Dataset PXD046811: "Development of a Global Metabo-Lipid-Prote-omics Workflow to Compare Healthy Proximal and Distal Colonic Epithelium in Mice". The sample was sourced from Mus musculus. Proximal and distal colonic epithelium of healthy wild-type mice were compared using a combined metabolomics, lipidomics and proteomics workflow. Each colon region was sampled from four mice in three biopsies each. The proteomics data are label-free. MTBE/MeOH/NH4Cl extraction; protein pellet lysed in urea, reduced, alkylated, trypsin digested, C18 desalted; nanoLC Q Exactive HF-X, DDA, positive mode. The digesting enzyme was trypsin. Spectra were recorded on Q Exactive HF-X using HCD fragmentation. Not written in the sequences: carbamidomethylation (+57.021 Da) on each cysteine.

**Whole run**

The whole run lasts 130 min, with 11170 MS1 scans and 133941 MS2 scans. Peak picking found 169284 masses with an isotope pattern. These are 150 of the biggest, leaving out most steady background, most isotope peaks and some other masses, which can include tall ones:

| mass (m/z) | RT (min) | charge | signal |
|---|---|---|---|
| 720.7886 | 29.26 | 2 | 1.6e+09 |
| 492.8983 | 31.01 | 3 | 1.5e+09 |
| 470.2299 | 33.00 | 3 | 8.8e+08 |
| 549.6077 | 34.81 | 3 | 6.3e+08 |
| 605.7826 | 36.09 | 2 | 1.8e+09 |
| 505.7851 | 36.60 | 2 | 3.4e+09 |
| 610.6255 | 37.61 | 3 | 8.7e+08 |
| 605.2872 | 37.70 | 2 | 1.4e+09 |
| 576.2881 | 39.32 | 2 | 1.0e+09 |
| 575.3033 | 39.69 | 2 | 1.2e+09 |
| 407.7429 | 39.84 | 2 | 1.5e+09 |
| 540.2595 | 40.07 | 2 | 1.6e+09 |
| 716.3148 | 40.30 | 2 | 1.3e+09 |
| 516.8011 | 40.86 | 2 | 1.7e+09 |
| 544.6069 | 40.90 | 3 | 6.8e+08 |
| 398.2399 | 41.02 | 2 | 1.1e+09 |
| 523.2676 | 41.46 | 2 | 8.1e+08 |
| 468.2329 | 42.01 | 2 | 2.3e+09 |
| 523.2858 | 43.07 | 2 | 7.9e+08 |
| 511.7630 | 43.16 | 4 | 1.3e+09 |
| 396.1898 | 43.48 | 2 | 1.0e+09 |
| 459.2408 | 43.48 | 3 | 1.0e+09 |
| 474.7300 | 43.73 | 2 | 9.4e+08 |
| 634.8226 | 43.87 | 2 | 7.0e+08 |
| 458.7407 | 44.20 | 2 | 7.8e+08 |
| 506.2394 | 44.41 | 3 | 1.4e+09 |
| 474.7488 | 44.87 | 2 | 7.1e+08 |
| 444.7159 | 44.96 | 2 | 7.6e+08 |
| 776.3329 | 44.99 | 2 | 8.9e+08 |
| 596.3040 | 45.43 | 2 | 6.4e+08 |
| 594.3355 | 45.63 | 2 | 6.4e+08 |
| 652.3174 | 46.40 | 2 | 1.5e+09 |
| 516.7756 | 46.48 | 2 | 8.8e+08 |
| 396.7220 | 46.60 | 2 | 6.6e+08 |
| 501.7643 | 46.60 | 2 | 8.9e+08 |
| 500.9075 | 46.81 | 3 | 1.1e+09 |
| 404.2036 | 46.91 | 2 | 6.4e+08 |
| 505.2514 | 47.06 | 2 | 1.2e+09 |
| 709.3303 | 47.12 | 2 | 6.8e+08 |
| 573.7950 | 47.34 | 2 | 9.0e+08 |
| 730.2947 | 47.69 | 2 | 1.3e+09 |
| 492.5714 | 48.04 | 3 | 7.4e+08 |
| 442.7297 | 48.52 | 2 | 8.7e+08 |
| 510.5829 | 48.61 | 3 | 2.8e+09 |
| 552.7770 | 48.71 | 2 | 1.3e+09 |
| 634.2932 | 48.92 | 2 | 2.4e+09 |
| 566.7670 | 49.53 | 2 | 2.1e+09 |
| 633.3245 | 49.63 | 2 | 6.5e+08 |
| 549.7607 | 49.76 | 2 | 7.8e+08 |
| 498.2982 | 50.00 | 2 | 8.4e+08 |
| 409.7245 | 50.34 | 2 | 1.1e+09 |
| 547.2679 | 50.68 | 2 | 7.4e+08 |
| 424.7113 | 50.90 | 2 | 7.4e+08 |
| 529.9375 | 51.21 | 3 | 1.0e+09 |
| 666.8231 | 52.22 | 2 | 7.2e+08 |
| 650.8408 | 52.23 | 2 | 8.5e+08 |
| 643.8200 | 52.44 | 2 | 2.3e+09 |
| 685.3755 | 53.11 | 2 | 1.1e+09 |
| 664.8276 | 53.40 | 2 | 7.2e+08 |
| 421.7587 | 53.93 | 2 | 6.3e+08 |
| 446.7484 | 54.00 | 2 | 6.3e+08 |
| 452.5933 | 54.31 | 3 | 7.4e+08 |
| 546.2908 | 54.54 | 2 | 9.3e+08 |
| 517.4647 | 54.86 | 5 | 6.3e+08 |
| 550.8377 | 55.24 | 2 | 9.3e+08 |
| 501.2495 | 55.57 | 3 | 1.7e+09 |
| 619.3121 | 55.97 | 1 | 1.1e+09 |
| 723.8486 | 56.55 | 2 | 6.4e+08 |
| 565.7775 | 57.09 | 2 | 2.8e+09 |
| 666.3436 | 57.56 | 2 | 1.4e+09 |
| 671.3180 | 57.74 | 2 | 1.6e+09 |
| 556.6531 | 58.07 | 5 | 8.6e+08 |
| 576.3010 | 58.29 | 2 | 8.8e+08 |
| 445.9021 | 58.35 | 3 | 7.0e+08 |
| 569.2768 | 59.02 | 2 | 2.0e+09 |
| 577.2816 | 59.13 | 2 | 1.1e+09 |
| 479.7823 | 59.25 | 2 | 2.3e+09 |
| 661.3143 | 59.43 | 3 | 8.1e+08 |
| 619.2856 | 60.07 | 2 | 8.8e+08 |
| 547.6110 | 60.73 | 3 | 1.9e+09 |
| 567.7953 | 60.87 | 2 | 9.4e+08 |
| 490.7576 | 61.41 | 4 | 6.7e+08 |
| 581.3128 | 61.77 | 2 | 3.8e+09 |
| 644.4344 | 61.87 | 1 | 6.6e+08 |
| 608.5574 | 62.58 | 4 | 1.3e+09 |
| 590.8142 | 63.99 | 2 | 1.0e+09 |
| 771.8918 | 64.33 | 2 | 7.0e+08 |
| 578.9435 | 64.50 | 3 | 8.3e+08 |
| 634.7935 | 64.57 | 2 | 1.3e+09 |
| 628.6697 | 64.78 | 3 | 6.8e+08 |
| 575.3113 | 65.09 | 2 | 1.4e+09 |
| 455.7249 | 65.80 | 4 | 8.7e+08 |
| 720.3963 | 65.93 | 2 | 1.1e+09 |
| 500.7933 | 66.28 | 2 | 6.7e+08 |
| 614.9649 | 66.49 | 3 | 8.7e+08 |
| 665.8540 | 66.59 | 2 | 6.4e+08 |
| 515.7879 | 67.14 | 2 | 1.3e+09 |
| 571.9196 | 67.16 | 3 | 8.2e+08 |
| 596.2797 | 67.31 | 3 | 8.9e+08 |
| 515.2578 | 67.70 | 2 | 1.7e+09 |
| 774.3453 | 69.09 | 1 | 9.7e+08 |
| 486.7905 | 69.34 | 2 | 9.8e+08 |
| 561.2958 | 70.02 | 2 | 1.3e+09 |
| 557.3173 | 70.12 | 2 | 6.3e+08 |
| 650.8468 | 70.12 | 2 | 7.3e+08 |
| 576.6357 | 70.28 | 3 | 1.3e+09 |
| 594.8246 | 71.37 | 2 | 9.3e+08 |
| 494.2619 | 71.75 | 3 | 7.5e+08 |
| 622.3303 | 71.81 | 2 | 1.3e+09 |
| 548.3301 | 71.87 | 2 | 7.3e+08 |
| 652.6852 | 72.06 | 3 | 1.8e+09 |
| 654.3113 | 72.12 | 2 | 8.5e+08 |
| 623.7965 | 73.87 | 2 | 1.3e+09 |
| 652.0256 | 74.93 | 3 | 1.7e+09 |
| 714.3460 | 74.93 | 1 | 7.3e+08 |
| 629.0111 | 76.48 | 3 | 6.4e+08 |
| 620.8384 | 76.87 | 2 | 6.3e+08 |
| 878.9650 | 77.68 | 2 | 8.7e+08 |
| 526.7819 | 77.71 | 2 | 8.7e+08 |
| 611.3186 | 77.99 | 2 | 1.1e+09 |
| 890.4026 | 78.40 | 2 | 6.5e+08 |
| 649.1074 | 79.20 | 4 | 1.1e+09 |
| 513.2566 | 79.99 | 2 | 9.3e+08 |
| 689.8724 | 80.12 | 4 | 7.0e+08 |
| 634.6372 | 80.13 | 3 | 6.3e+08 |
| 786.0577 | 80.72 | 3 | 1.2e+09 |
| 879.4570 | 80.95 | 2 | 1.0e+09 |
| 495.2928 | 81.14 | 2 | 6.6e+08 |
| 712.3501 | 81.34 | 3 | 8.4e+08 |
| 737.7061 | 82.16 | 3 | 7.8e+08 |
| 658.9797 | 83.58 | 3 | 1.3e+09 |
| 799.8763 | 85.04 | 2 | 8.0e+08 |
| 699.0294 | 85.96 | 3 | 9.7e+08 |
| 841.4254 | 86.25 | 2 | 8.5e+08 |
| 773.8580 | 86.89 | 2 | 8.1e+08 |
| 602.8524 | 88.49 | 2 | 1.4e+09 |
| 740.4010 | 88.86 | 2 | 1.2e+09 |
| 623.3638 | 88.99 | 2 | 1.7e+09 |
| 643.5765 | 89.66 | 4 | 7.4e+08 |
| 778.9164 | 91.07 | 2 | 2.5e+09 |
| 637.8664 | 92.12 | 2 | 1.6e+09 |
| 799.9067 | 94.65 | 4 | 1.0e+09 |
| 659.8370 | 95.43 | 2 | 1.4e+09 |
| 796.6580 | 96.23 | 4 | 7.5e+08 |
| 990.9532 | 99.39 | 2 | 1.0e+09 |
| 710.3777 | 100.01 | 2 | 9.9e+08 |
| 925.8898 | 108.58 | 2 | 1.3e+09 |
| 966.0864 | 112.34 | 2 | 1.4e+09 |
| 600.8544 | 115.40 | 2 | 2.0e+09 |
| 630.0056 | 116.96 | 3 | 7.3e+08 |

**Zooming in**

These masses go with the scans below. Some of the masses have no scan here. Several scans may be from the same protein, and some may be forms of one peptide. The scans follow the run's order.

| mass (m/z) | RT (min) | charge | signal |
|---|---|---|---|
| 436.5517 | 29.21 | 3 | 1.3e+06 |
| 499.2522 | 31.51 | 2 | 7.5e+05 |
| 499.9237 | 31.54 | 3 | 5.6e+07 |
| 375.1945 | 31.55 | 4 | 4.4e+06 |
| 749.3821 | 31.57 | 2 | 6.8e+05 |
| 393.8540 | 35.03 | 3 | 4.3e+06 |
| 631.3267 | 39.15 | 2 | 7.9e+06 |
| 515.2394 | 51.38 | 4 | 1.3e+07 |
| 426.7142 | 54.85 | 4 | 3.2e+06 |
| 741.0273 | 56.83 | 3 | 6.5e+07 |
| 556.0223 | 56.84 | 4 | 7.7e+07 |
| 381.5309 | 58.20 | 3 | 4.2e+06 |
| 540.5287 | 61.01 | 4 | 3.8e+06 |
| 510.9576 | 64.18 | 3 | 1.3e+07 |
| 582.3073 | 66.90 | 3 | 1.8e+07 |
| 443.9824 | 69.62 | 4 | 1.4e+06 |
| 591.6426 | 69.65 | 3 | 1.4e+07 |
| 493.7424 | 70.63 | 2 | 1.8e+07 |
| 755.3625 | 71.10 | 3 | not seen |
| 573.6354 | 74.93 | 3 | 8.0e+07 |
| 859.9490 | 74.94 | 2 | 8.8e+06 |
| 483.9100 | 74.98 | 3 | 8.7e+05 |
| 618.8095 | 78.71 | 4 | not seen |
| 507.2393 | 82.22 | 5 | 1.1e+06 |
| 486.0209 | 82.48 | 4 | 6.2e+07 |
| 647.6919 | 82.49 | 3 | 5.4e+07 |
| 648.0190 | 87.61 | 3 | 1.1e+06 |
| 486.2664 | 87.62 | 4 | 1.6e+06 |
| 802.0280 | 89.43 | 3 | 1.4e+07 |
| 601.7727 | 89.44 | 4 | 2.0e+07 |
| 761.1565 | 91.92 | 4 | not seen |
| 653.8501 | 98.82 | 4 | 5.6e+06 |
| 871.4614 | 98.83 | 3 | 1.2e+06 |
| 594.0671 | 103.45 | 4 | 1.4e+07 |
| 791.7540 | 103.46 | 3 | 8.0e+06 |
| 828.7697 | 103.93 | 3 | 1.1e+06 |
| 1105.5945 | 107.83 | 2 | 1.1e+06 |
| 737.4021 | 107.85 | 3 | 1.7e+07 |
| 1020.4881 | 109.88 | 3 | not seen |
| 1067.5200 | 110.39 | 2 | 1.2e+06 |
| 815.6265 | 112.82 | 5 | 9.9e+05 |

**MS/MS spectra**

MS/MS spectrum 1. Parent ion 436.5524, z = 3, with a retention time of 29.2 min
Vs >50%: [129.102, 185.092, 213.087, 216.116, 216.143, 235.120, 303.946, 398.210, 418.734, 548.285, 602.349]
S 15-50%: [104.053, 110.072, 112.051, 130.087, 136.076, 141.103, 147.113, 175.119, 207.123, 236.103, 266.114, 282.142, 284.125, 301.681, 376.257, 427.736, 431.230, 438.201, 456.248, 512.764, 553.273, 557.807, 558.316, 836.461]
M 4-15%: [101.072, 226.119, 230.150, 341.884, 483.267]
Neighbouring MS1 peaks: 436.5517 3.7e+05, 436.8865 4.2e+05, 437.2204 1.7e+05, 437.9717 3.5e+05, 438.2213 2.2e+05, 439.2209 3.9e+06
Labelled peaks: 602.349 = y5; 185.092 = a2; 129.102 = y1-H2O; 418.734 = y7^2; 398.210 = y11^3; 213.087 = b2; 548.285 = y10^2; 235.120 = internal-PH; 110.072 = immonium H; 147.113 = y1; 512.764 = y9^2; 836.461 = y7; 130.087 = y1-NH3; 207.123 = internal-PH-CO; 104.053 = immonium M; 301.681 = y5^2; 284.125 = b3; 456.248 = internal-PETK; 376.257 = y3; 266.114 = b3-H2O; 226.119 = internal-PAG; 230.150 = internal-TK
Best candidate: DPAGMPHPETKK (99%)
Source protein: Bifunctional 3'-phosphoadenosine 5'-phosphosulfate synthase 2 (Papss2, O88428)

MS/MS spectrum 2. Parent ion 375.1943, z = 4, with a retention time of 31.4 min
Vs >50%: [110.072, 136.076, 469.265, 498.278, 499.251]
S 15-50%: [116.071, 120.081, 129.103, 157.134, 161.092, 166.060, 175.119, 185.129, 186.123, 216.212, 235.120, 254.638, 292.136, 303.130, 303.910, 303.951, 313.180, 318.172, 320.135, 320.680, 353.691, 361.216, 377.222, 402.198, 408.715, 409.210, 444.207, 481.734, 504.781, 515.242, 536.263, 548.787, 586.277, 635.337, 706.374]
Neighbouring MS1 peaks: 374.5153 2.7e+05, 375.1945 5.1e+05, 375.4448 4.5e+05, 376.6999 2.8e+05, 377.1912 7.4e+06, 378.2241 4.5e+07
Labelled peaks: 136.076 = immonium Y; 499.251 = y8^2; 110.072 = immonium H; 498.278 = y4; 409.210 = y7-NH3^2; 303.130 = b3; 353.691 = y6^2; 635.337 = y5; 402.198 = b4; 361.216 = y3; 706.374 = y6; 175.119 = y1; 408.715 = y7-H2O^2; 161.092 = a2; 318.172 = y5^2; 548.787 = y9^2
Best candidate: STNVVYQAHHVSR (99%)
Source protein: Bifunctional 3'-phosphoadenosine 5'-phosphosulfate synthase 2 (Papss2, O88428)

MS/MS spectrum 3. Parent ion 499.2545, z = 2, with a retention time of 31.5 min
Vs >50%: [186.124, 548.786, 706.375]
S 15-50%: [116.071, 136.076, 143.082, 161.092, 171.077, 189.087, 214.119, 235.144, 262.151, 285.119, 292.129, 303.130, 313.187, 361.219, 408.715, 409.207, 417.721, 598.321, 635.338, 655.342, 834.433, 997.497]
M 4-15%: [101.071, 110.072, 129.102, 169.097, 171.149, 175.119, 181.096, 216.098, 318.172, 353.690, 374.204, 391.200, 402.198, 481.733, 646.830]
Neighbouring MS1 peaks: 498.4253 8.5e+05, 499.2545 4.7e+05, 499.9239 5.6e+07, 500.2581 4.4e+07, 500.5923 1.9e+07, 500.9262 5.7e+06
Compared with scan 2, this peptide measures about 500.25 Da lighter. Recurring here: that scan's y1, y3, y5, y5^2, y6 and y6^2.
Labelled peaks: 706.375 = y6; 997.497 = p; 635.338 = y5; 834.433 = y7; 136.076 = immonium Y; 409.207 = y7-NH3^2; 361.219 = y3; 292.129 = b2; 262.151 = y2; 417.721 = y7^2; 408.715 = y7-H2O^2; 110.072 = immonium H; 175.119 = y1; 353.690 = y6^2; 318.172 = y5^2; 101.071 = immonium Q
Best candidate: YQAHHVSR (99%)
Source protein: Bifunctional 3'-phosphoadenosine 5'-phosphosulfate synthase 2 (Papss2, O88428) (or a close relative)

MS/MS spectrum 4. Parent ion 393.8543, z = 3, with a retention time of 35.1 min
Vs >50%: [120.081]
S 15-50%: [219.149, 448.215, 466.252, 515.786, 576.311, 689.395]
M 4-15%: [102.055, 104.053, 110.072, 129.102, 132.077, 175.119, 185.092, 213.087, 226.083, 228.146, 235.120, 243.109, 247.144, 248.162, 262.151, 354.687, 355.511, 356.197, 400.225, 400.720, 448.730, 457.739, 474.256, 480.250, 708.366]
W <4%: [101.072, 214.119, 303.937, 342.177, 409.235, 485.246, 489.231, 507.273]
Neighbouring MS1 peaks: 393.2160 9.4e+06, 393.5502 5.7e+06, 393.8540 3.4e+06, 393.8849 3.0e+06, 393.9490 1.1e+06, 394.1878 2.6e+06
Relative to scan 1, this peptide measures about 128.09 Da lighter. Shared peaks include scan 1's b2. Shifted by that mass, divided by the ion's charge: that scan's y3 to 248.162 (y2 here), y5 to 474.256 (y4 here), y7 to 708.366 (y6 here), y7^2 to 354.687 (y6^2 here), y11^3 to 355.511 (y10^3 here).
Labelled peaks: 474.256 = y4; 129.102 = y1-H2O; 354.687 = y6^2; 185.092 = a2; 708.366 = y6; 104.053 = immonium M; 248.162 = y2; 355.511 = y10^3; 110.072 = immonium H; 213.087 = b2; 102.055 = immonium E
Best candidate: DPAGMPHPETK (90%)
Source protein: Bifunctional 3'-phosphoadenosine 5'-phosphosulfate synthase 2 (Papss2, O88428)

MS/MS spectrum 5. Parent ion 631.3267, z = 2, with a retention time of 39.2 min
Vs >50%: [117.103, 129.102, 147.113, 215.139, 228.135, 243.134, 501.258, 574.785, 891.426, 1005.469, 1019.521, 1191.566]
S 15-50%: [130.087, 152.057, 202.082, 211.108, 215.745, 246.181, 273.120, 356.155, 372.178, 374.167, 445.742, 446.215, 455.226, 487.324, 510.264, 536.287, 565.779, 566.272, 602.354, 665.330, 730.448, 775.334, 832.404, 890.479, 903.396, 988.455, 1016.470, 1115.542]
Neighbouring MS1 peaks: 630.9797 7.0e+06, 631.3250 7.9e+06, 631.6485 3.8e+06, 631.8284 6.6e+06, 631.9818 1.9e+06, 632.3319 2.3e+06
Labelled peaks: 147.113 = y1; 243.134 = b2; 501.258 = y9-H2O^2; 215.139 = a2; 1019.521 = y9; 129.102 = y1-H2O; 574.785 = y10^2; 890.479 = y8; 510.264 = y9^2; 487.324 = y5; 1016.470 = b9; 246.181 = y2; 565.779 = y10-H2O^2; 130.087 = y1-NH3; 602.354 = y6; 445.742 = y8^2; 775.334 = b6; 730.448 = y7; 566.272 = y10-NH3^2; 372.178 = b3; 903.396 = b8; 1115.542 = b10
Best candidate: LEECKDAGLVK (99%)
Source protein: Aldo-keto reductase family 1 member C13 (Akr1c13, Q8VC28)
Apparently also in the isolation window: VQNSATVSVNPEETCKK (3+), giving 228.135 = b2; 536.287 = y4; 665.330 = y5; 891.426 = y7; 1005.469 = y8; 1191.566 = y10

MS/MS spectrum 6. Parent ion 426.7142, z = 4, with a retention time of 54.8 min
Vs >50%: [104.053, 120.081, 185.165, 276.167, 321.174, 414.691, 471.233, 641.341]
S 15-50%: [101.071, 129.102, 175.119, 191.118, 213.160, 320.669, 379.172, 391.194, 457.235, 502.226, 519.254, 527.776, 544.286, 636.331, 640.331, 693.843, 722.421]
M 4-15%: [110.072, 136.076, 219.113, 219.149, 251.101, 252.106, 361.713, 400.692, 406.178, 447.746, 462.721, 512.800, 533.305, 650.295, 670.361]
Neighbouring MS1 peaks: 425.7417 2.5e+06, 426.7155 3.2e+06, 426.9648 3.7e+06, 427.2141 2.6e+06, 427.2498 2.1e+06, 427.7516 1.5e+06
Labelled peaks: 276.167 = y2; 414.691 = b8^2; 471.233 = b9^2; 104.053 = immonium M; 519.254 = y4; 502.226 = y4-NH3; 391.194 = y3; 379.172 = b7^2; 175.119 = y1; 527.776 = b10^2; 101.071 = immonium Q; 110.072 = immonium H; 406.178 = b8-NH3^2; 462.721 = b9-NH3^2; 650.295 = y5
Best candidate: NPVHN[Deamidated]GHALLMQDTR (70%); alternatively N[Deamidated]PVHNGHALLMQDTR (20%)
Source protein: Bifunctional 3'-phosphoadenosine 5'-phosphosulfate synthase 2 (Papss2, O88428)

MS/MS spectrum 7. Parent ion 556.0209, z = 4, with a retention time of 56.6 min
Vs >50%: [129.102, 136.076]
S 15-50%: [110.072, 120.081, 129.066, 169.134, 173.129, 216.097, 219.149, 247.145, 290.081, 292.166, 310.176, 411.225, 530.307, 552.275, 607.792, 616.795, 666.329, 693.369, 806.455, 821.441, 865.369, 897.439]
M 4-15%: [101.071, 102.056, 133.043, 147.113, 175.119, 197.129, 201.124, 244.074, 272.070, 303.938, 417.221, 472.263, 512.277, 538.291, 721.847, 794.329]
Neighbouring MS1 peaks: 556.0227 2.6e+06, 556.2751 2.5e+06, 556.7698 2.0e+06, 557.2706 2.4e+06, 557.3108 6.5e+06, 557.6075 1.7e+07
Labelled peaks: 136.076 = immonium Y; 693.369 = y5; 666.329 = y10^2; 616.795 = y9^2; 806.455 = y6; 110.072 = immonium H; 607.792 = y9-H2O^2; 292.166 = b2; 530.307 = y4; 552.275 = y8^2; 133.043 = immonium C(cam); 417.221 = y3; 721.847 = y11-NH3^2; 472.263 = y7^2; 102.056 = immonium E; 175.119 = y1; 101.071 = immonium Q
Best candidate: YKPVCNQVECHLYLNQR (99%)
Source protein: Aldo-keto reductase family 1 member C13 (Akr1c13, Q8VC28)

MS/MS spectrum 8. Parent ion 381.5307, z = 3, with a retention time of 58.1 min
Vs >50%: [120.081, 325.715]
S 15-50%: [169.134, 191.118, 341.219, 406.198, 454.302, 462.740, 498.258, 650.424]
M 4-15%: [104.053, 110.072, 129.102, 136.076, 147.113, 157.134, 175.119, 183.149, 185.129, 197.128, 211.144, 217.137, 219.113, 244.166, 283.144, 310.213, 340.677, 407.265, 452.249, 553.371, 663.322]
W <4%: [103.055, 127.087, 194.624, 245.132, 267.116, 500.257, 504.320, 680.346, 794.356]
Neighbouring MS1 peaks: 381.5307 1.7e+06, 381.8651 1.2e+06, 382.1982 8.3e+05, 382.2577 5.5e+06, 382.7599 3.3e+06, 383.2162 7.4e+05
Labelled peaks: 120.081 = immonium F; 462.740 = y7^2; 498.258 = y8^2; 191.118 = a2; 406.198 = y6^2; 175.119 = y1; 219.113 = b2; 340.677 = y5^2; 136.076 = immonium Y; 217.137 = internal-LM-CO; 663.322 = y5-NH3; 157.134 = internal-AL-CO; 104.053 = immonium M; 185.129 = internal-AL; 680.346 = y5; 194.624 = y3^2; 794.356 = b7-H2O; 500.257 = y4-NH3; 245.132 = internal-LM
Best candidate: FALMYEGRR (99%)
Source protein: Bifunctional 3'-phosphoadenosine 5'-phosphosulfate synthase 2 (Papss2, O88428)
Apparently also in the isolation window: LPVLPPK (2+), giving 147.113 = y1; 211.144 = b2; 244.166 = y2; 310.213 = b3; 341.219 = y3; 454.302 = y4; 553.371 = y5; 650.424 = y6

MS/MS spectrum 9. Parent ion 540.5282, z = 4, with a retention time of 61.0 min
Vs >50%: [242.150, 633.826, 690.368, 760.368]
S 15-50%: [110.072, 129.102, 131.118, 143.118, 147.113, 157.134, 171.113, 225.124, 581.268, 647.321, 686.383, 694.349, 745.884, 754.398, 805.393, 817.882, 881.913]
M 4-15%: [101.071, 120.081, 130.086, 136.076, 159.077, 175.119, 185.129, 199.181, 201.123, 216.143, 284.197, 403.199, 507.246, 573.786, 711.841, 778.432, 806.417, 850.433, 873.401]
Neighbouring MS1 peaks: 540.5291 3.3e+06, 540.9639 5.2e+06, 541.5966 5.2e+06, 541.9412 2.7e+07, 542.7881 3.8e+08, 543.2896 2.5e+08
Labelled peaks: 760.368 = y11^2; 110.072 = immonium H; 171.113 = b2; 143.118 = a2; 817.882 = y12^2; 881.913 = y13^2; 647.321 = y9^2; 120.081 = immonium F; 507.246 = y11^3; 136.076 = immonium Y; 873.401 = y13-NH3^2; 573.786 = y8^2; 101.071 = immonium Q; 175.119 = y1; 711.841 = y10^2; 284.197 = b3
Best candidate: VALLQDPEFYEHRKEER (99%)
Source protein: Bifunctional 3'-phosphoadenosine 5'-phosphosulfate synthase 2 (Papss2, O88428)

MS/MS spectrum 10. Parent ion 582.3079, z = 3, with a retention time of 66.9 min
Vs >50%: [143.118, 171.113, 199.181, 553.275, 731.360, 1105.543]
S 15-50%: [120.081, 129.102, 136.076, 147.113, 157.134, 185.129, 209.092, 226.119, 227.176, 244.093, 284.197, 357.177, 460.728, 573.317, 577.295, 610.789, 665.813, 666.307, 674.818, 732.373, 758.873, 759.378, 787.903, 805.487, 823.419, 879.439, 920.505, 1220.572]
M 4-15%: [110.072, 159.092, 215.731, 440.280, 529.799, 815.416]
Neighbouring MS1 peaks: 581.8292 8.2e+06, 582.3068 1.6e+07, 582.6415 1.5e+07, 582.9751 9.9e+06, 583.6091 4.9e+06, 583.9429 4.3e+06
Against scan 9, the neutral mass is about 414.18 Da lighter. The peaks in common include that scan's b2 and b3. Moved by the same mass, divided by the ion's charge: that scan's y11^2 to 553.275 (y8^2 here), y12^2 to 610.789 (y9^2 here), y13^2 to 674.818 (y10^2 here).
Labelled peaks: 553.275 = y8^2; 171.113 = b2; 1105.543 = y8; 143.118 = a2; 731.360 = y11^2; 199.181 = internal-LL-CO; 666.307 = y10-NH3^2; 129.102 = y1-H2O; 120.081 = immonium F; 674.818 = y10^2; 284.197 = b3; 610.789 = y9^2; 732.373 = y5; 787.903 = y12^2; 185.129 = internal-AL; 157.134 = internal-AL-CO; 147.113 = y1; 823.419 = y13^2; 227.176 = internal-LL; 244.093 = internal-QD; 665.813 = y10-H2O^2; 357.177 = internal-LQD; 1220.572 = y9; 136.076 = immonium Y; 110.072 = immonium H
Best candidate: VALLQDPEFYEHRK (99%)
Source protein: Bifunctional 3'-phosphoadenosine 5'-phosphosulfate synthase 2 (Papss2, O88428)

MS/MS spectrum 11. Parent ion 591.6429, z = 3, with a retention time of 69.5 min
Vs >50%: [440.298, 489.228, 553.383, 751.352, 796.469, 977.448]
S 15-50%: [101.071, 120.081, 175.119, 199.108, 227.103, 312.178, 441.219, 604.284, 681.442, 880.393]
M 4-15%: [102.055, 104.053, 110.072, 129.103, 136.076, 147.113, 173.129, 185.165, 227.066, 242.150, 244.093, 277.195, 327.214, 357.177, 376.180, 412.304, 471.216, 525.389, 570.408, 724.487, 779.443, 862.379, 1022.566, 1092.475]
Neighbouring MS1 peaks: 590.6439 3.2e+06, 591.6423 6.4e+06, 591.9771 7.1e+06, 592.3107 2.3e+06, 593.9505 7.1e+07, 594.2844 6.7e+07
Labelled peaks: 796.469 = b7; 440.298 = b4; 553.383 = b5; 977.448 = y7; 489.228 = y7^2; 751.352 = y5; 604.284 = y4; 120.081 = b2-NH3^2; 312.178 = y2; 175.119 = y1; 227.103 = internal-PE; 880.393 = y6; 681.442 = b6; 101.071 = immonium Q; 199.108 = internal-PE-CO; 441.219 = y3; 244.093 = internal-QD; 1022.566 = b9; 1092.475 = y8; 525.389 = a5; 779.443 = b7-NH3; 136.076 = immonium Y; 327.214 = b3; 110.072 = immonium H; 242.150 = internal-LQ; 376.180 = y5^2; 862.379 = y6-H2O; 277.195 = b5^2; 357.177 = internal-LQD; 412.304 = a4; 102.055 = immonium E
Best candidate: RVALLQDPEFYEHR (99%)
Source protein: Bifunctional 3'-phosphoadenosine 5'-phosphosulfate synthase 2 (Papss2, O88428)

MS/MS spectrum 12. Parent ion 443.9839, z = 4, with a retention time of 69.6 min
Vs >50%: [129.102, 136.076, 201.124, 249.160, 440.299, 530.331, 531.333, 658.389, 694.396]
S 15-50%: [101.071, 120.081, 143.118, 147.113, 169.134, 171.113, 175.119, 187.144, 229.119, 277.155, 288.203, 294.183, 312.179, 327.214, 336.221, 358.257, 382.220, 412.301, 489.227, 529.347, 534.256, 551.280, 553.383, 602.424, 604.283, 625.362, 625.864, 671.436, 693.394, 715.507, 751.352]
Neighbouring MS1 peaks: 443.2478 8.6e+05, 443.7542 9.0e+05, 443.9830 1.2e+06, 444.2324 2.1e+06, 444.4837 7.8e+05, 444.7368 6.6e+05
The same neutral mass as scan 11, at another charge and at about the same time. The peaks in common include scan 11's b3, b4, b5, y1, y2, y4, y5 and y7^2.
Labelled peaks: 440.299 = b4; 136.076 = immonium Y; 175.119 = y1; 120.081 = b2-NH3^2; 412.301 = a4; 489.227 = y7^2; 553.383 = b5; 751.352 = y5; 101.071 = immonium Q; 327.214 = b3; 604.283 = y4; 312.179 = y2
Best candidate: RVALLQDPEFYEHR (99%)
Source protein: Bifunctional 3'-phosphoadenosine 5'-phosphosulfate synthase 2 (Papss2, O88428)

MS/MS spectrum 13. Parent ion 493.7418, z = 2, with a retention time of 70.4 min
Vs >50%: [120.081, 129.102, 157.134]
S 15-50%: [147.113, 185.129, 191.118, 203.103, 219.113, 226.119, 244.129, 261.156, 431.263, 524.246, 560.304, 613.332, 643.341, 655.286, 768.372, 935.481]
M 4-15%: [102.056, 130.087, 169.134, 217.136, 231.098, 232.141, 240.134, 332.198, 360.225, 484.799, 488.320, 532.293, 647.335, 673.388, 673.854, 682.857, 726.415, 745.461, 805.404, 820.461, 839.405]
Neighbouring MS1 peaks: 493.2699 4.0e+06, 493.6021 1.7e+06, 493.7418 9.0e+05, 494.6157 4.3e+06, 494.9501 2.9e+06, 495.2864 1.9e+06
Labelled peaks: 120.081 = immonium F; 655.286 = y5; 768.372 = y6; 219.113 = b2; 524.246 = y4; 191.118 = a2; 839.405 = y7; 232.141 = y2; 102.056 = immonium E; 332.198 = b3
Best candidate: FALMYEGR (99%)
Source protein: Bifunctional 3'-phosphoadenosine 5'-phosphosulfate synthase 2 (Papss2, O88428)
Apparently also in the isolation window: IATEKDFLEAVNK (3+), giving 147.113 = y1; 185.129 = b2; 261.156 = y2; 360.225 = y3; 431.263 = y4; 560.304 = y5; 673.388 = y6; 805.404 = b7; 820.461 = y7; 935.481 = y8

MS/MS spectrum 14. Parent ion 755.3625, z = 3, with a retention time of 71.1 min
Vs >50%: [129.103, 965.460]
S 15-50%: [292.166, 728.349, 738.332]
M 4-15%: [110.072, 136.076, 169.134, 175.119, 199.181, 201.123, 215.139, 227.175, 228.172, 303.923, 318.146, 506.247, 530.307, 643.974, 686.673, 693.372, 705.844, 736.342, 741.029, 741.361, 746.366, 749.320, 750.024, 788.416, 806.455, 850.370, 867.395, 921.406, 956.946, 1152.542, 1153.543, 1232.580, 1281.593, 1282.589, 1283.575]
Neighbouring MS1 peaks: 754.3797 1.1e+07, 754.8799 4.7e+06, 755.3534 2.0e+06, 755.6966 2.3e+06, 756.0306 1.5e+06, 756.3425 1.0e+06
Labelled peaks: 965.460 = y15^2; 693.372 = y5; 867.395 = y13^2; 643.974 = y15^3; 686.673 = y16^3; 175.119 = y1; 136.076 = immonium Y; 110.072 = immonium H; 806.455 = y6; 956.946 = y15-NH3^2; 1232.580 = y9; 530.307 = y4; 318.146 = b2-NH3
Best candidate: [Carbamyl]-YKPVCNQVECHLYLNQR (25%); alternatively YK[Carbamyl]PVCNQVECHLYLNQR (10%); alternatively none of these (65%)
Source protein: Aldo-keto reductase family 1 member C13 (Akr1c13, Q8VC28), if the peptide is right

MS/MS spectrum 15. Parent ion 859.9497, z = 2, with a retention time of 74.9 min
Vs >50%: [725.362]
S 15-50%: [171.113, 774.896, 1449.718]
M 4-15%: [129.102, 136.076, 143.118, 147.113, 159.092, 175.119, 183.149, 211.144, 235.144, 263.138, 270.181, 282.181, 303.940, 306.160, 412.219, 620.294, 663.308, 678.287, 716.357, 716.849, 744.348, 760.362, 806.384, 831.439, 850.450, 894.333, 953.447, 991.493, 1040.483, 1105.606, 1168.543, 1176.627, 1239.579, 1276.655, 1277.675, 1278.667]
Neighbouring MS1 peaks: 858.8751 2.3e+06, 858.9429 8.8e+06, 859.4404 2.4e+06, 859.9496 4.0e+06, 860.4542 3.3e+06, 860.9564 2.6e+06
Labelled peaks: 725.362 = y12^2; 1449.718 = y12; 171.113 = b2; 774.896 = y13^2; 1040.483 = y8; 1168.543 = y9; 143.118 = a2; 620.294 = y10^2; 1239.579 = y10; 716.849 = y12-NH3^2; 306.160 = y2; 270.181 = b3; 831.439 = y14^2; 282.181 = internal-PLA; 183.149 = internal-PL-CO; 175.119 = y1; 211.144 = internal-PL; 806.384 = y6; 953.447 = y7; 678.287 = y5; 716.357 = y12-H2O^2
Best candidate: GIVPLAQSFKENEMR (99%)
Source protein: Aldo-keto reductase family 1 member C13 (Akr1c13, Q8VC28)

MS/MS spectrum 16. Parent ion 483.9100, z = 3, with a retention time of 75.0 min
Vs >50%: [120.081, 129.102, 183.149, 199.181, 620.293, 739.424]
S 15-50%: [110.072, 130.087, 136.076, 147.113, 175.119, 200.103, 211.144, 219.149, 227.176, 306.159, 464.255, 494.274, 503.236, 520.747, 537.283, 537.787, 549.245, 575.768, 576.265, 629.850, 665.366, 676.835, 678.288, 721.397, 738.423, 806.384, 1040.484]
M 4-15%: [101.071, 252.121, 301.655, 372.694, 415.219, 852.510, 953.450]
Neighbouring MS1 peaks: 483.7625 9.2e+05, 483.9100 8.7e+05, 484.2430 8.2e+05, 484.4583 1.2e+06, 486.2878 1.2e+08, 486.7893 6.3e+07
Relative to scan 15, this peptide measures about 269.18 Da lighter. The peaks in common include that scan's y1, y2, y5, y6, y7, y8 and y10^2.
Labelled peaks: 120.081 = immonium F; 183.149 = a2; 620.293 = y10^2; 676.835 = y11^2; 678.288 = y5; 211.144 = b2; 306.159 = y2; 1040.484 = y8; 175.119 = y1; 576.265 = y9-NH3^2; 806.384 = y6; 549.245 = y4; 520.747 = y8^2; 575.768 = y9-H2O^2; 200.103 = internal-AQ; 101.071 = immonium Q; 953.450 = y7
Best candidate: PLAQSFKENEMR (99%)
Source protein: Aldo-keto reductase family 1 member C13 (Akr1c13, Q8VC28)

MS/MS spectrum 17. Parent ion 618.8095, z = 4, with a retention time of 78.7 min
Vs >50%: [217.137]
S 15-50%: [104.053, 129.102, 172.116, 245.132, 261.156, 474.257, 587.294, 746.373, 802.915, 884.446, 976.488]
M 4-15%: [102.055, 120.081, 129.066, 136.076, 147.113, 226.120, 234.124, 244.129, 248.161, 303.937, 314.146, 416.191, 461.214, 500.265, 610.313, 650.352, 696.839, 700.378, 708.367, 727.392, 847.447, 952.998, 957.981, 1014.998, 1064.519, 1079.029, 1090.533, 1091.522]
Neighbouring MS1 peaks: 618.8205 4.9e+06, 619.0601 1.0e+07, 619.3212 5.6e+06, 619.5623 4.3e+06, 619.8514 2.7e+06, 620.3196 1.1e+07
Compared with scan 4, the neutral mass is about 1292.67 Da heavier. Shared peaks include scan 4's y2, y4 and y6.
Labelled peaks: 217.137 = a2; 884.446 = y16^2; 802.915 = y15^2; 129.102 = y1-H2O; 474.257 = y4; 746.373 = y14^2; 245.132 = b2; 104.053 = immonium M; 120.081 = immonium F; 136.076 = immonium Y; 957.981 = y17^2; 696.839 = y13^2; 708.367 = y6; 147.113 = y1; 129.066 = internal-AG; 248.161 = y2; 226.120 = internal-PAG; 1014.998 = y18^2; 1064.519 = y10; 314.146 = internal-AGAN; 461.214 = internal-PHPE; 102.055 = immonium E; 1079.029 = y20^2
Best candidate: MIAGANFYIVGRDPAGMPHPETK (99%)
Source protein: Bifunctional 3'-phosphoadenosine 5'-phosphosulfate synthase 2 (Papss2, O88428)
Apparently also in the isolation window: RAPFDLFENK (2+), giving 261.156 = y2; 587.294 = b5; 650.352 = y5; 700.378 = b6; 847.447 = b7; 976.488 = b8; 1090.533 = b9

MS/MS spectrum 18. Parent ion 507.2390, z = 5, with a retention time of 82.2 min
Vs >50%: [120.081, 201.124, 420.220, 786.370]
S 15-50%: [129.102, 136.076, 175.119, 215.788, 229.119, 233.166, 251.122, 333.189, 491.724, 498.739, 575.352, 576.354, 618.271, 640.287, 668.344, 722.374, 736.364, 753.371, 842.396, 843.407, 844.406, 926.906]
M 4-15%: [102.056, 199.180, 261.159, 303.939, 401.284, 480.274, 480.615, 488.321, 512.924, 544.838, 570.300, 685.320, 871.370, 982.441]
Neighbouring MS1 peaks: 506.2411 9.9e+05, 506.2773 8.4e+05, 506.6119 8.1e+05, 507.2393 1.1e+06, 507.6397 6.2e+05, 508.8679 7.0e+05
Labelled peaks: 120.081 = immonium F; 420.220 = y4; 926.906 = b15^2; 618.271 = b15^3; 333.189 = y3; 136.076 = immonium Y; 175.119 = y1; 871.370 = b7; 102.056 = immonium E
Best candidate: KAMDFYDPARHEEFDFISGTR (90%)
Source protein: Bifunctional 3'-phosphoadenosine 5'-phosphosulfate synthase 2 (Papss2, O88428)

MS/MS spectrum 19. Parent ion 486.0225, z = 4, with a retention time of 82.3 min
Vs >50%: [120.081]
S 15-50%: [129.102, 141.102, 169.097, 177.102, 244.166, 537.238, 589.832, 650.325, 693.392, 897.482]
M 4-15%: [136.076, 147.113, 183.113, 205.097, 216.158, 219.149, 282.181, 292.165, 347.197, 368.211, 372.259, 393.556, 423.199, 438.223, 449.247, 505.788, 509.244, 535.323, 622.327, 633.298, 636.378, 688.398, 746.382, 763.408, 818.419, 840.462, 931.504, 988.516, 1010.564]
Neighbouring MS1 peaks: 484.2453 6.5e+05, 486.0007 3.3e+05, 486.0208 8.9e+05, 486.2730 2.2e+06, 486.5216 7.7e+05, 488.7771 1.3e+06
Labelled peaks: 120.081 = immonium F; 650.325 = b6; 693.392 = y6; 129.102 = y1-H2O; 897.482 = y8; 177.102 = internal-GF-CO; 169.097 = internal-PA; 244.166 = y2; 589.832 = y11^2; 537.238 = b5; 141.102 = internal-PA-CO; 535.323 = y4; 205.097 = internal-GF; 633.298 = b6-NH3; 763.408 = b7; 393.556 = y11^3; 505.788 = y9^2; 636.378 = y5; 622.327 = a6; 1010.564 = y9; 931.504 = b9; 136.076 = immonium Y; 292.165 = internal-YK; 347.197 = y6^2; 449.247 = y8^2; 147.113 = y1; 282.181 = internal-IPA; 746.382 = b7-NH3; 372.259 = y3; 423.199 = internal-DGHL; 509.244 = a5; 840.462 = y7
Best candidate: LNDGHLIPALGFGTYKPK (99%)
Source protein: Aldo-keto reductase family 1 member C13 (Akr1c13, Q8VC28)

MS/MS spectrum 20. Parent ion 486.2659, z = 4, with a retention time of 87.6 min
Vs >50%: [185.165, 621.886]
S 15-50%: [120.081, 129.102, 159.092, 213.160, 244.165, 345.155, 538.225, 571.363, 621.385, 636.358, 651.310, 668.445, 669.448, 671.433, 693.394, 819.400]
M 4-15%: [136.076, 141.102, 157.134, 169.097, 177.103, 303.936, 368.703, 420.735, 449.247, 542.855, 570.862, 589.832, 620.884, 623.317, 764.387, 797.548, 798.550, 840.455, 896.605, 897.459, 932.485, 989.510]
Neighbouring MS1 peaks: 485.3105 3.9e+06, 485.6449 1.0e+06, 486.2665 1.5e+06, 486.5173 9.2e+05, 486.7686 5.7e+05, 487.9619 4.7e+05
Against scan 19, this peptide measures about 0.97 Da heavier. Recurring here: that scan's y2, y6, y7, y8^2 and y11^2. Moved by the same mass: that scan's b5 to 538.225, b6 to 651.310, b7 to 764.387, b9 to 932.485.
Labelled peaks: 120.081 = immonium F; 129.102 = y1-H2O; 651.310 = b6; 693.394 = y6; 538.225 = b5; 244.165 = y2; 589.832 = y11^2; 449.247 = y8^2; 764.387 = b7; 932.485 = b9; 136.076 = immonium Y; 840.455 = y7; 623.317 = a6; 420.735 = y7^2
Best candidate: LN[Deamidated]DGHLIPALGFGTYKPK (85%); alternatively none of these (15%)
Source protein: Aldo-keto reductase family 1 member C13 (Akr1c13, Q8VC28)

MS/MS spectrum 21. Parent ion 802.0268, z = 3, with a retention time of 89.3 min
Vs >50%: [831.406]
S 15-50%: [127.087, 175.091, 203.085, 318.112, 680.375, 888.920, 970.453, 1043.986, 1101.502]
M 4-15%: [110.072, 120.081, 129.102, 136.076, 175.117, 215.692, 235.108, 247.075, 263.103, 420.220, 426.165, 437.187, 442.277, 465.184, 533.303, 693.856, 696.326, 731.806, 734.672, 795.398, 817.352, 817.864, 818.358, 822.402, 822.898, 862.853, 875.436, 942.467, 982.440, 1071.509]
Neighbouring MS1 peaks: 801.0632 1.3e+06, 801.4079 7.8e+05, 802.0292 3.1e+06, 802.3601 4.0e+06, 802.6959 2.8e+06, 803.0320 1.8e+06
Compared with scan 18, the neutral mass is about 128.10 Da lighter. The peaks in common include that scan's y1 and y4. Shifted by that mass, divided by the ion's charge: scan 18's b15^2 to 862.853 (b14^2 here).
Labelled peaks: 831.406 = y14^2; 1101.502 = y18^2; 175.091 = a2; 318.112 = b3; 970.453 = y16^2; 888.920 = y15^2; 1043.986 = y17^2; 203.085 = b2; 680.375 = y6; 120.081 = immonium F; 235.108 = internal-DF-CO; 437.187 = a4; 465.184 = b4; 420.220 = y4; 1071.509 = y9; 942.467 = y8; 136.076 = immonium Y; 110.072 = immonium H; 795.398 = y7; 822.898 = y14-NH3^2; 247.075 = internal-MD; 731.806 = b12^2; 175.117 = y1; 862.853 = b14^2; 533.303 = y5; 263.103 = internal-DF; 426.165 = internal-DFY; 696.326 = y17^3; 734.672 = y18^3; 822.402 = y14-H2O^2
Best candidate: AMDFYDPARHEEFDFISGTR (99%)
Source protein: Bifunctional 3'-phosphoadenosine 5'-phosphosulfate synthase 2 (Papss2, O88428)

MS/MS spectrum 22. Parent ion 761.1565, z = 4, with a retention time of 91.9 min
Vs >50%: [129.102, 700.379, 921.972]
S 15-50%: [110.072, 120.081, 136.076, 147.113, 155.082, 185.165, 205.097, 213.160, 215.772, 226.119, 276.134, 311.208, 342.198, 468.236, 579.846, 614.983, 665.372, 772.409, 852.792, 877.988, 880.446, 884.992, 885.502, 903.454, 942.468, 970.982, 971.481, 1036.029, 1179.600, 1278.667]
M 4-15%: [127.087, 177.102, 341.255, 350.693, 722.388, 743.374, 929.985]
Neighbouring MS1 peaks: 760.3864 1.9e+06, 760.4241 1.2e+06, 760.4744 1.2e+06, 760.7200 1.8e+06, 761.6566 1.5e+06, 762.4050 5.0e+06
Labelled peaks: 700.379 = y5; 942.468 = y16^2; 136.076 = immonium Y; 110.072 = immonium H; 468.236 = b4-H2O; 885.502 = b16^2; 852.792 = y22^3; 579.846 = b10^2; 350.693 = y5^2
Best candidate: GYKHPVLLLHPLGGWTKDDDVPLEWR (60%); alternatively none of these (40%)
Source protein: Bifunctional 3'-phosphoadenosine 5'-phosphosulfate synthase 2 (Papss2, O88428), if the peptide is right

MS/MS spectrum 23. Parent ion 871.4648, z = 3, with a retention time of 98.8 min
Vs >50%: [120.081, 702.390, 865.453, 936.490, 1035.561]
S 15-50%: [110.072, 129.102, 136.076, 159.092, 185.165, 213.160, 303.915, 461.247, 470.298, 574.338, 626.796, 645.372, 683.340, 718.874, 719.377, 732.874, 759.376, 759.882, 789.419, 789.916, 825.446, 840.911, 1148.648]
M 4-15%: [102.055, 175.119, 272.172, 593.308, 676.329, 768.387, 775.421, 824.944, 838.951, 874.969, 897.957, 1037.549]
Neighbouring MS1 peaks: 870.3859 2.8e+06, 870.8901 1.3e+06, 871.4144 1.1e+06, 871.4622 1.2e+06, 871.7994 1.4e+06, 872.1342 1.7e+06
Labelled peaks: 936.490 = y9; 865.453 = y8; 702.390 = y7; 1035.561 = y10; 136.076 = immonium Y; 1148.648 = y11; 732.874 = b12^2; 213.160 = internal-IV; 461.247 = y4; 185.165 = internal-IV-CO; 789.916 = b13^2 iso1; 683.340 = b11^2; 626.796 = b10^2; 789.419 = b13^2; 645.372 = y6; 470.298 = b4; 838.951 = b14^2; 175.119 = y1; 102.055 = immonium E
Best candidate: KLLDYCESKDIVLVAYGALGTQR (99%)
Source protein: Aldo-keto reductase family 1 member C13 (Akr1c13, Q8VC28)

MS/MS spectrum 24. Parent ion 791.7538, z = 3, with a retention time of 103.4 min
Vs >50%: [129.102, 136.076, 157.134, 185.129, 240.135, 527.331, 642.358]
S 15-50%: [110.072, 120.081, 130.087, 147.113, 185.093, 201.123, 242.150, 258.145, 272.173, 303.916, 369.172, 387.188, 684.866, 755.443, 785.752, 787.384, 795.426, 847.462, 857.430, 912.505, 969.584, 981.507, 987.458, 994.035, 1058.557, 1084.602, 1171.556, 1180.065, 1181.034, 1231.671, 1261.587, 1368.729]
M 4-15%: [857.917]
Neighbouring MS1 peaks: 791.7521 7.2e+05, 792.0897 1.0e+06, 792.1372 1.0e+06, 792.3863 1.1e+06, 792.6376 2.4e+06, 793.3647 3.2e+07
Labelled peaks: 240.135 = b2-H2O; 527.331 = y5; 642.358 = y6; 136.076 = immonium Y; 755.443 = y7; 110.072 = immonium H; 1058.557 = y18^2; 120.081 = immonium F; 994.035 = y17^2; 1231.671 = y11; 785.752 = p-H2O^3; 387.188 = b3; 1084.602 = y10; 912.505 = y16^2; 258.145 = b2; 272.173 = y2; 684.866 = y12^2; 1368.729 = y12; 969.584 = y9; 185.093 = b3-H2O^2; 242.150 = internal-LQ
Best candidate: EKEYLQTLHFDTLLDGVVPR (99%)
Source protein: Bifunctional 3'-phosphoadenosine 5'-phosphosulfate synthase 2 (Papss2, O88428)

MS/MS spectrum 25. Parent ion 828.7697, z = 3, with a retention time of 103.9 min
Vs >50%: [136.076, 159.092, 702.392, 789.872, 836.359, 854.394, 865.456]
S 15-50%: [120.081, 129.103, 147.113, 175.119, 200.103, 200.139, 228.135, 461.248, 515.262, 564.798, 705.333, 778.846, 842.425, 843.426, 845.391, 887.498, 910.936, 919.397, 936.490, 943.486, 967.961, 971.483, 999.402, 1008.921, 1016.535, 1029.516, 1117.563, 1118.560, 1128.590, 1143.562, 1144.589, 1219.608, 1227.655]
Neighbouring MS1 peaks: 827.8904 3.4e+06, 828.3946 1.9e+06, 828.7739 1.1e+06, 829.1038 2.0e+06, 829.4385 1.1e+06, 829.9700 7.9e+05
Against scan 23, this peptide measures about 128.09 Da lighter. Shared peaks include that scan's y1, y4, y7, y8 and y9.
Labelled peaks: 136.076 = immonium Y; 702.392 = y7; 865.456 = y8; 936.490 = y9; 461.248 = y4; 175.119 = y1
Best candidate: LLDYCESKDIVLVAYGALGTQR (60%); alternatively none of these (40%)
Source protein: Aldo-keto reductase family 1 member C13 (Akr1c13, Q8VC28), if the peptide is right
Apparently also in the isolation window: SVYAHFPINVVIQENGSLVEIR (3+), giving 705.333 = b6; 887.498 = y8; 1016.535 = y9; 1029.516 = b9; 1128.590 = b10; 1227.655 = b11

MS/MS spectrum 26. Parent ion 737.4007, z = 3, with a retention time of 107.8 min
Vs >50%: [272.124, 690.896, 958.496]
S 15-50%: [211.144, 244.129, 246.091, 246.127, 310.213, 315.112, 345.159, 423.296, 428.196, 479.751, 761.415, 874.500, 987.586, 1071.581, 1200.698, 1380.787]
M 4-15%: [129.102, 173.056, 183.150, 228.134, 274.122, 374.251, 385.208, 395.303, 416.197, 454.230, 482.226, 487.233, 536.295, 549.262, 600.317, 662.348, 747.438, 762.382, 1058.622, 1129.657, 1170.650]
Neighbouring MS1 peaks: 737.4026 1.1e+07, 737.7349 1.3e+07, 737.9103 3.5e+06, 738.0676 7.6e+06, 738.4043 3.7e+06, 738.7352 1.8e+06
Labelled peaks: 958.496 = y9; 272.124 = b3; 690.896 = y13^2; 1380.787 = y13; 310.213 = internal-PIV; 1071.581 = y10; 211.144 = internal-IP; 423.296 = internal-IPIV; 244.129 = a3; 479.751 = y9^2; 246.091 = internal-NM; 228.134 = internal-IN; 183.150 = internal-IP-CO; 1170.650 = y11; 762.382 = y7; 173.056 = b2; 385.208 = b4; 482.226 = b5-NH3; 536.295 = y10^2; 747.438 = y14^2; 374.251 = y3
Best candidate: DGVINMSIPIVLPVSADDKAR (99%)
Source protein: Bifunctional 3'-phosphoadenosine 5'-phosphosulfate synthase 2 (Papss2, O88428)
Apparently also in the isolation window: CLAAALIVLTESGR (2+), giving 274.122 = b2; 345.159 = b3; 416.197 = b4; 487.233 = b5; 549.262 = y5; 600.317 = b6; 662.348 = y6; 761.415 = y7; 874.500 = y8; 987.586 = y9; 1058.622 = y10; 1129.657 = y11; 1200.698 = y12

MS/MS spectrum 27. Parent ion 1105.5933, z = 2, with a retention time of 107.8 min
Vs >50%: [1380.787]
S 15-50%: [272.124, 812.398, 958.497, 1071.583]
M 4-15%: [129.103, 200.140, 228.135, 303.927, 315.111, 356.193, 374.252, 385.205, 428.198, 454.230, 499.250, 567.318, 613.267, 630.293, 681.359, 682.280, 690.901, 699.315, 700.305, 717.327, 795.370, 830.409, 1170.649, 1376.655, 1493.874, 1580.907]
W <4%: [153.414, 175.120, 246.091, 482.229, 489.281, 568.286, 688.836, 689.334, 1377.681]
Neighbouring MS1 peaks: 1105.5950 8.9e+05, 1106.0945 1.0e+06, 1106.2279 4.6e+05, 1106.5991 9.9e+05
The same neutral mass as scan 26, in a different charge state and at about the same time. Recurring here: scan 26's b3, b4, y3, y9, y10, y11, y13 and y13^2.
Labelled peaks: 1380.787 = y13; 958.497 = y9; 812.398 = b8-H2O; 1071.583 = y10; 272.124 = b3; 630.293 = b6; 699.315 = b7-H2O; 717.327 = b7; 200.140 = internal-KA; 1580.907 = y15; 700.305 = b7-NH3; 1170.649 = y11; 830.409 = b8; 228.135 = internal-IN; 374.252 = y3; 1493.874 = y14; 385.205 = b4; 499.250 = b5; 613.267 = b6-NH3; 690.901 = y13^2; 689.334 = a7; 489.281 = y4; 246.091 = internal-NM; 482.229 = b5-NH3; 175.120 = y1
Best candidate: DGVINMSIPIVLPVSADDKAR (99%)
Source protein: Bifunctional 3'-phosphoadenosine 5'-phosphosulfate synthase 2 (Papss2, O88428)

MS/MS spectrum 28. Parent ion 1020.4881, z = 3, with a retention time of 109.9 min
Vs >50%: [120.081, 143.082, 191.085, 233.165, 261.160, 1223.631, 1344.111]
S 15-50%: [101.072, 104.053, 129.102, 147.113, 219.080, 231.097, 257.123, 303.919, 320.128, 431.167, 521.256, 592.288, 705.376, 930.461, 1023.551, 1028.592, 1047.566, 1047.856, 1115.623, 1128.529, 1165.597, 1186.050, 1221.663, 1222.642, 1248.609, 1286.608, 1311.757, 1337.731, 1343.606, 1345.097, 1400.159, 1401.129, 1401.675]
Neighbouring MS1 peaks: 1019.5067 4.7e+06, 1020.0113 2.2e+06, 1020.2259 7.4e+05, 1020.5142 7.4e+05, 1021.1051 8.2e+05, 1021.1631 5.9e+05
Labelled peaks: 233.165 = a2; 261.160 = b2; 120.081 = immonium F; 1344.111 = y22^2 iso1; 1186.050 = y19^2; 129.102 = y1-H2O; 1400.159 = y23^2; 1343.606 = y22^2; 1128.529 = y18^2; 147.113 = y1
Best candidate: FLLDTVDFCDTWERLEECKDAGLVK (60%); alternatively none of these (40%)
Source protein: a variant or close relative of Aldo-keto reductase family 1 member C13 (Akr1c13, Q8VC28), if the peptide is right

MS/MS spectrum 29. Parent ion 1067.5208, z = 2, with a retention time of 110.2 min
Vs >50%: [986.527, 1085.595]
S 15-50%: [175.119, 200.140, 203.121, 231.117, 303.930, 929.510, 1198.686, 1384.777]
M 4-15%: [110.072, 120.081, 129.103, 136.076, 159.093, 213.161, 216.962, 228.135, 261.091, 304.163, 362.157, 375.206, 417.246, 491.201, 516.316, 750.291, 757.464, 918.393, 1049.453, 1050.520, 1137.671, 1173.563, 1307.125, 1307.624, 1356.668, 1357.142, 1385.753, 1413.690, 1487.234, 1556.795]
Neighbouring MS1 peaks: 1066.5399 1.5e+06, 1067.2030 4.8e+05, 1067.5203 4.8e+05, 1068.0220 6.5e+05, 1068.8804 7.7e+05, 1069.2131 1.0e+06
Labelled peaks: 986.527 = y9; 1085.595 = y10; 1198.686 = y11; 231.117 = b2; 200.140 = internal-QV-CO; 203.121 = a2; 1384.777 = y12; 929.510 = y8; 175.119 = y1; 417.246 = y3; 228.135 = internal-QV; 757.464 = y6; 304.163 = y2; 261.091 = internal-ME; 516.316 = y4; 362.157 = b3; 213.161 = internal-LV; 1049.453 = b9; 491.201 = b4; 750.291 = b7; 159.093 = immonium W; 1556.795 = y14
Best candidate: MVMESGDWLVGGDLQVLER (99%)
Source protein: Bifunctional 3'-phosphoadenosine 5'-phosphosulfate synthase 2 (Papss2, O88428)

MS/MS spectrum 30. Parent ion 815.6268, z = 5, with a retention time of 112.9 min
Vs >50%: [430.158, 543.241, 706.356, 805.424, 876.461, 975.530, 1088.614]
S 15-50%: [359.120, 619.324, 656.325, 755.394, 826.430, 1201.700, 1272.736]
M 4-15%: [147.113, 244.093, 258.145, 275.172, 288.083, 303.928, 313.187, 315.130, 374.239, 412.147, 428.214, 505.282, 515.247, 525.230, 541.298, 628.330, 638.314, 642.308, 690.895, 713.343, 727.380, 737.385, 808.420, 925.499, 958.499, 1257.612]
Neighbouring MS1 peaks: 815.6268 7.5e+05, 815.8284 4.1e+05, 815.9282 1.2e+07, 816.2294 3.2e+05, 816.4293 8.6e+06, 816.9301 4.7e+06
Labelled peaks: no assignments
Best candidate: no reliable match

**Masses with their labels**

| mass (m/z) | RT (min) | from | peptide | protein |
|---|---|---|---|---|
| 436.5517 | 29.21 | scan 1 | DPAGMPHPETKK | Papss2 |
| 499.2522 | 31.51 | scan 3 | YQAHHVSR | Papss2 (or a close relative) |
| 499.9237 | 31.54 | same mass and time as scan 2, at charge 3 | STNVVYQAHHVSR | Papss2 |
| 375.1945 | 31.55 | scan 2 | STNVVYQAHHVSR | Papss2 |
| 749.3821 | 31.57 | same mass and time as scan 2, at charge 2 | STNVVYQAHHVSR | Papss2 |
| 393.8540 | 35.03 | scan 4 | DPAGMPHPETK | Papss2 |
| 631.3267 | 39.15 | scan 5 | LEECKDAGLVK | Akr1c13 |
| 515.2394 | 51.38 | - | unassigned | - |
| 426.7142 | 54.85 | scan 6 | NPVHN[Deamidated]GHALLMQDTR (site uncertain) | Papss2 |
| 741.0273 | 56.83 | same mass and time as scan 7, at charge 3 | YKPVCNQVECHLYLNQR | Akr1c13 |
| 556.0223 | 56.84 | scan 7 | YKPVCNQVECHLYLNQR | Akr1c13 |
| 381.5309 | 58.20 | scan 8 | FALMYEGRR | Papss2 |
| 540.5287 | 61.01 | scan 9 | VALLQDPEFYEHRKEER | Papss2 |
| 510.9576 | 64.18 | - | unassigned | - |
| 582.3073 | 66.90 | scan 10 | VALLQDPEFYEHRK | Papss2 |
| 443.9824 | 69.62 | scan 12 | RVALLQDPEFYEHR | Papss2 |
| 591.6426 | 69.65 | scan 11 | RVALLQDPEFYEHR | Papss2 |
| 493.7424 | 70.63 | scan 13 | FALMYEGR | Papss2 |
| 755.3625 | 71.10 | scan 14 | [Carbamyl]-YKPVCNQVECHLYLNQR (only a guess) | Akr1c13, if the peptide is right |
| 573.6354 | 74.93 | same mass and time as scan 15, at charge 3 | GIVPLAQSFKENEMR | Akr1c13 |
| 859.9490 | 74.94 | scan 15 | GIVPLAQSFKENEMR | Akr1c13 |
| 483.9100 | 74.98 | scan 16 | PLAQSFKENEMR | Akr1c13 |
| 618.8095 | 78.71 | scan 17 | MIAGANFYIVGRDPAGMPHPETK | Papss2 |
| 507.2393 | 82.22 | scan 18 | KAMDFYDPARHEEFDFISGTR | Papss2 |
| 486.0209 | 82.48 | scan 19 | LNDGHLIPALGFGTYKPK | Akr1c13 |
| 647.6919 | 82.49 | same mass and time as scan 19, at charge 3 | LNDGHLIPALGFGTYKPK | Akr1c13 |
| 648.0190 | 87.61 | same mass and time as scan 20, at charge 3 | LN[Deamidated]DGHLIPALGFGTYKPK | Akr1c13 |
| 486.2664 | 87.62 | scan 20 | LN[Deamidated]DGHLIPALGFGTYKPK | Akr1c13 |
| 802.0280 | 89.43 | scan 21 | AMDFYDPARHEEFDFISGTR | Papss2 |
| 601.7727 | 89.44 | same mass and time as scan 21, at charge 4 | AMDFYDPARHEEFDFISGTR | Papss2 |
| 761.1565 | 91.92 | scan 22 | GYKHPVLLLHPLGGWTKDDDVPLEWR (uncertain) | Papss2, if the peptide is right |
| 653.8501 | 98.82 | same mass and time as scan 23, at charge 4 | KLLDYCESKDIVLVAYGALGTQR | Akr1c13 |
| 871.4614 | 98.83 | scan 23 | KLLDYCESKDIVLVAYGALGTQR | Akr1c13 |
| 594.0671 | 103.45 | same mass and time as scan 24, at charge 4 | EKEYLQTLHFDTLLDGVVPR | Papss2 |
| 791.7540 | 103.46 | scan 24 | EKEYLQTLHFDTLLDGVVPR | Papss2 |
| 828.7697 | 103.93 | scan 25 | LLDYCESKDIVLVAYGALGTQR (uncertain) | Akr1c13, if the peptide is right |
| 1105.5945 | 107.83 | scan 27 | DGVINMSIPIVLPVSADDKAR | Papss2 |
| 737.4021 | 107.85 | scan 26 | DGVINMSIPIVLPVSADDKAR | Papss2 |
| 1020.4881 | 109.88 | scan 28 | FLLDTVDFCDTWERLEECKDAGLVK (uncertain) | a variant or close relative of Akr1c13, if the peptide is right |
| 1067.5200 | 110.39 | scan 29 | MVMESGDWLVGGDLQVLER | Papss2 |
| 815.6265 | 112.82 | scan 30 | unassigned | - |

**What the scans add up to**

- Scans 1, 2, 3, 4, 6, 8, 9, 10, 11, 12, 13, 17, 18, 21, 24, 26, 27 and 29: 16 peptides of Bifunctional 3'-phosphoadenosine 5'-phosphosulfate synthase 2 (Papss2, O88428). These scans cover residues 16-28, 275-315, 322-347, 364-382, 418-432, 507-530 and 566-586 of its 621 residues. 1 of the peptides could also come from a close relative. Scan 22 may belong here too.
- Scans 5, 7, 15, 16, 19, 20 and 23: 6 peptides of Aldo-keto reductase family 1 member C13 (Akr1c13, Q8VC28). These scans cover residues 10-27, 151-161, 184-223 and 264-278 of its 323 residues. Scans 14, 25 and 28 may belong here too.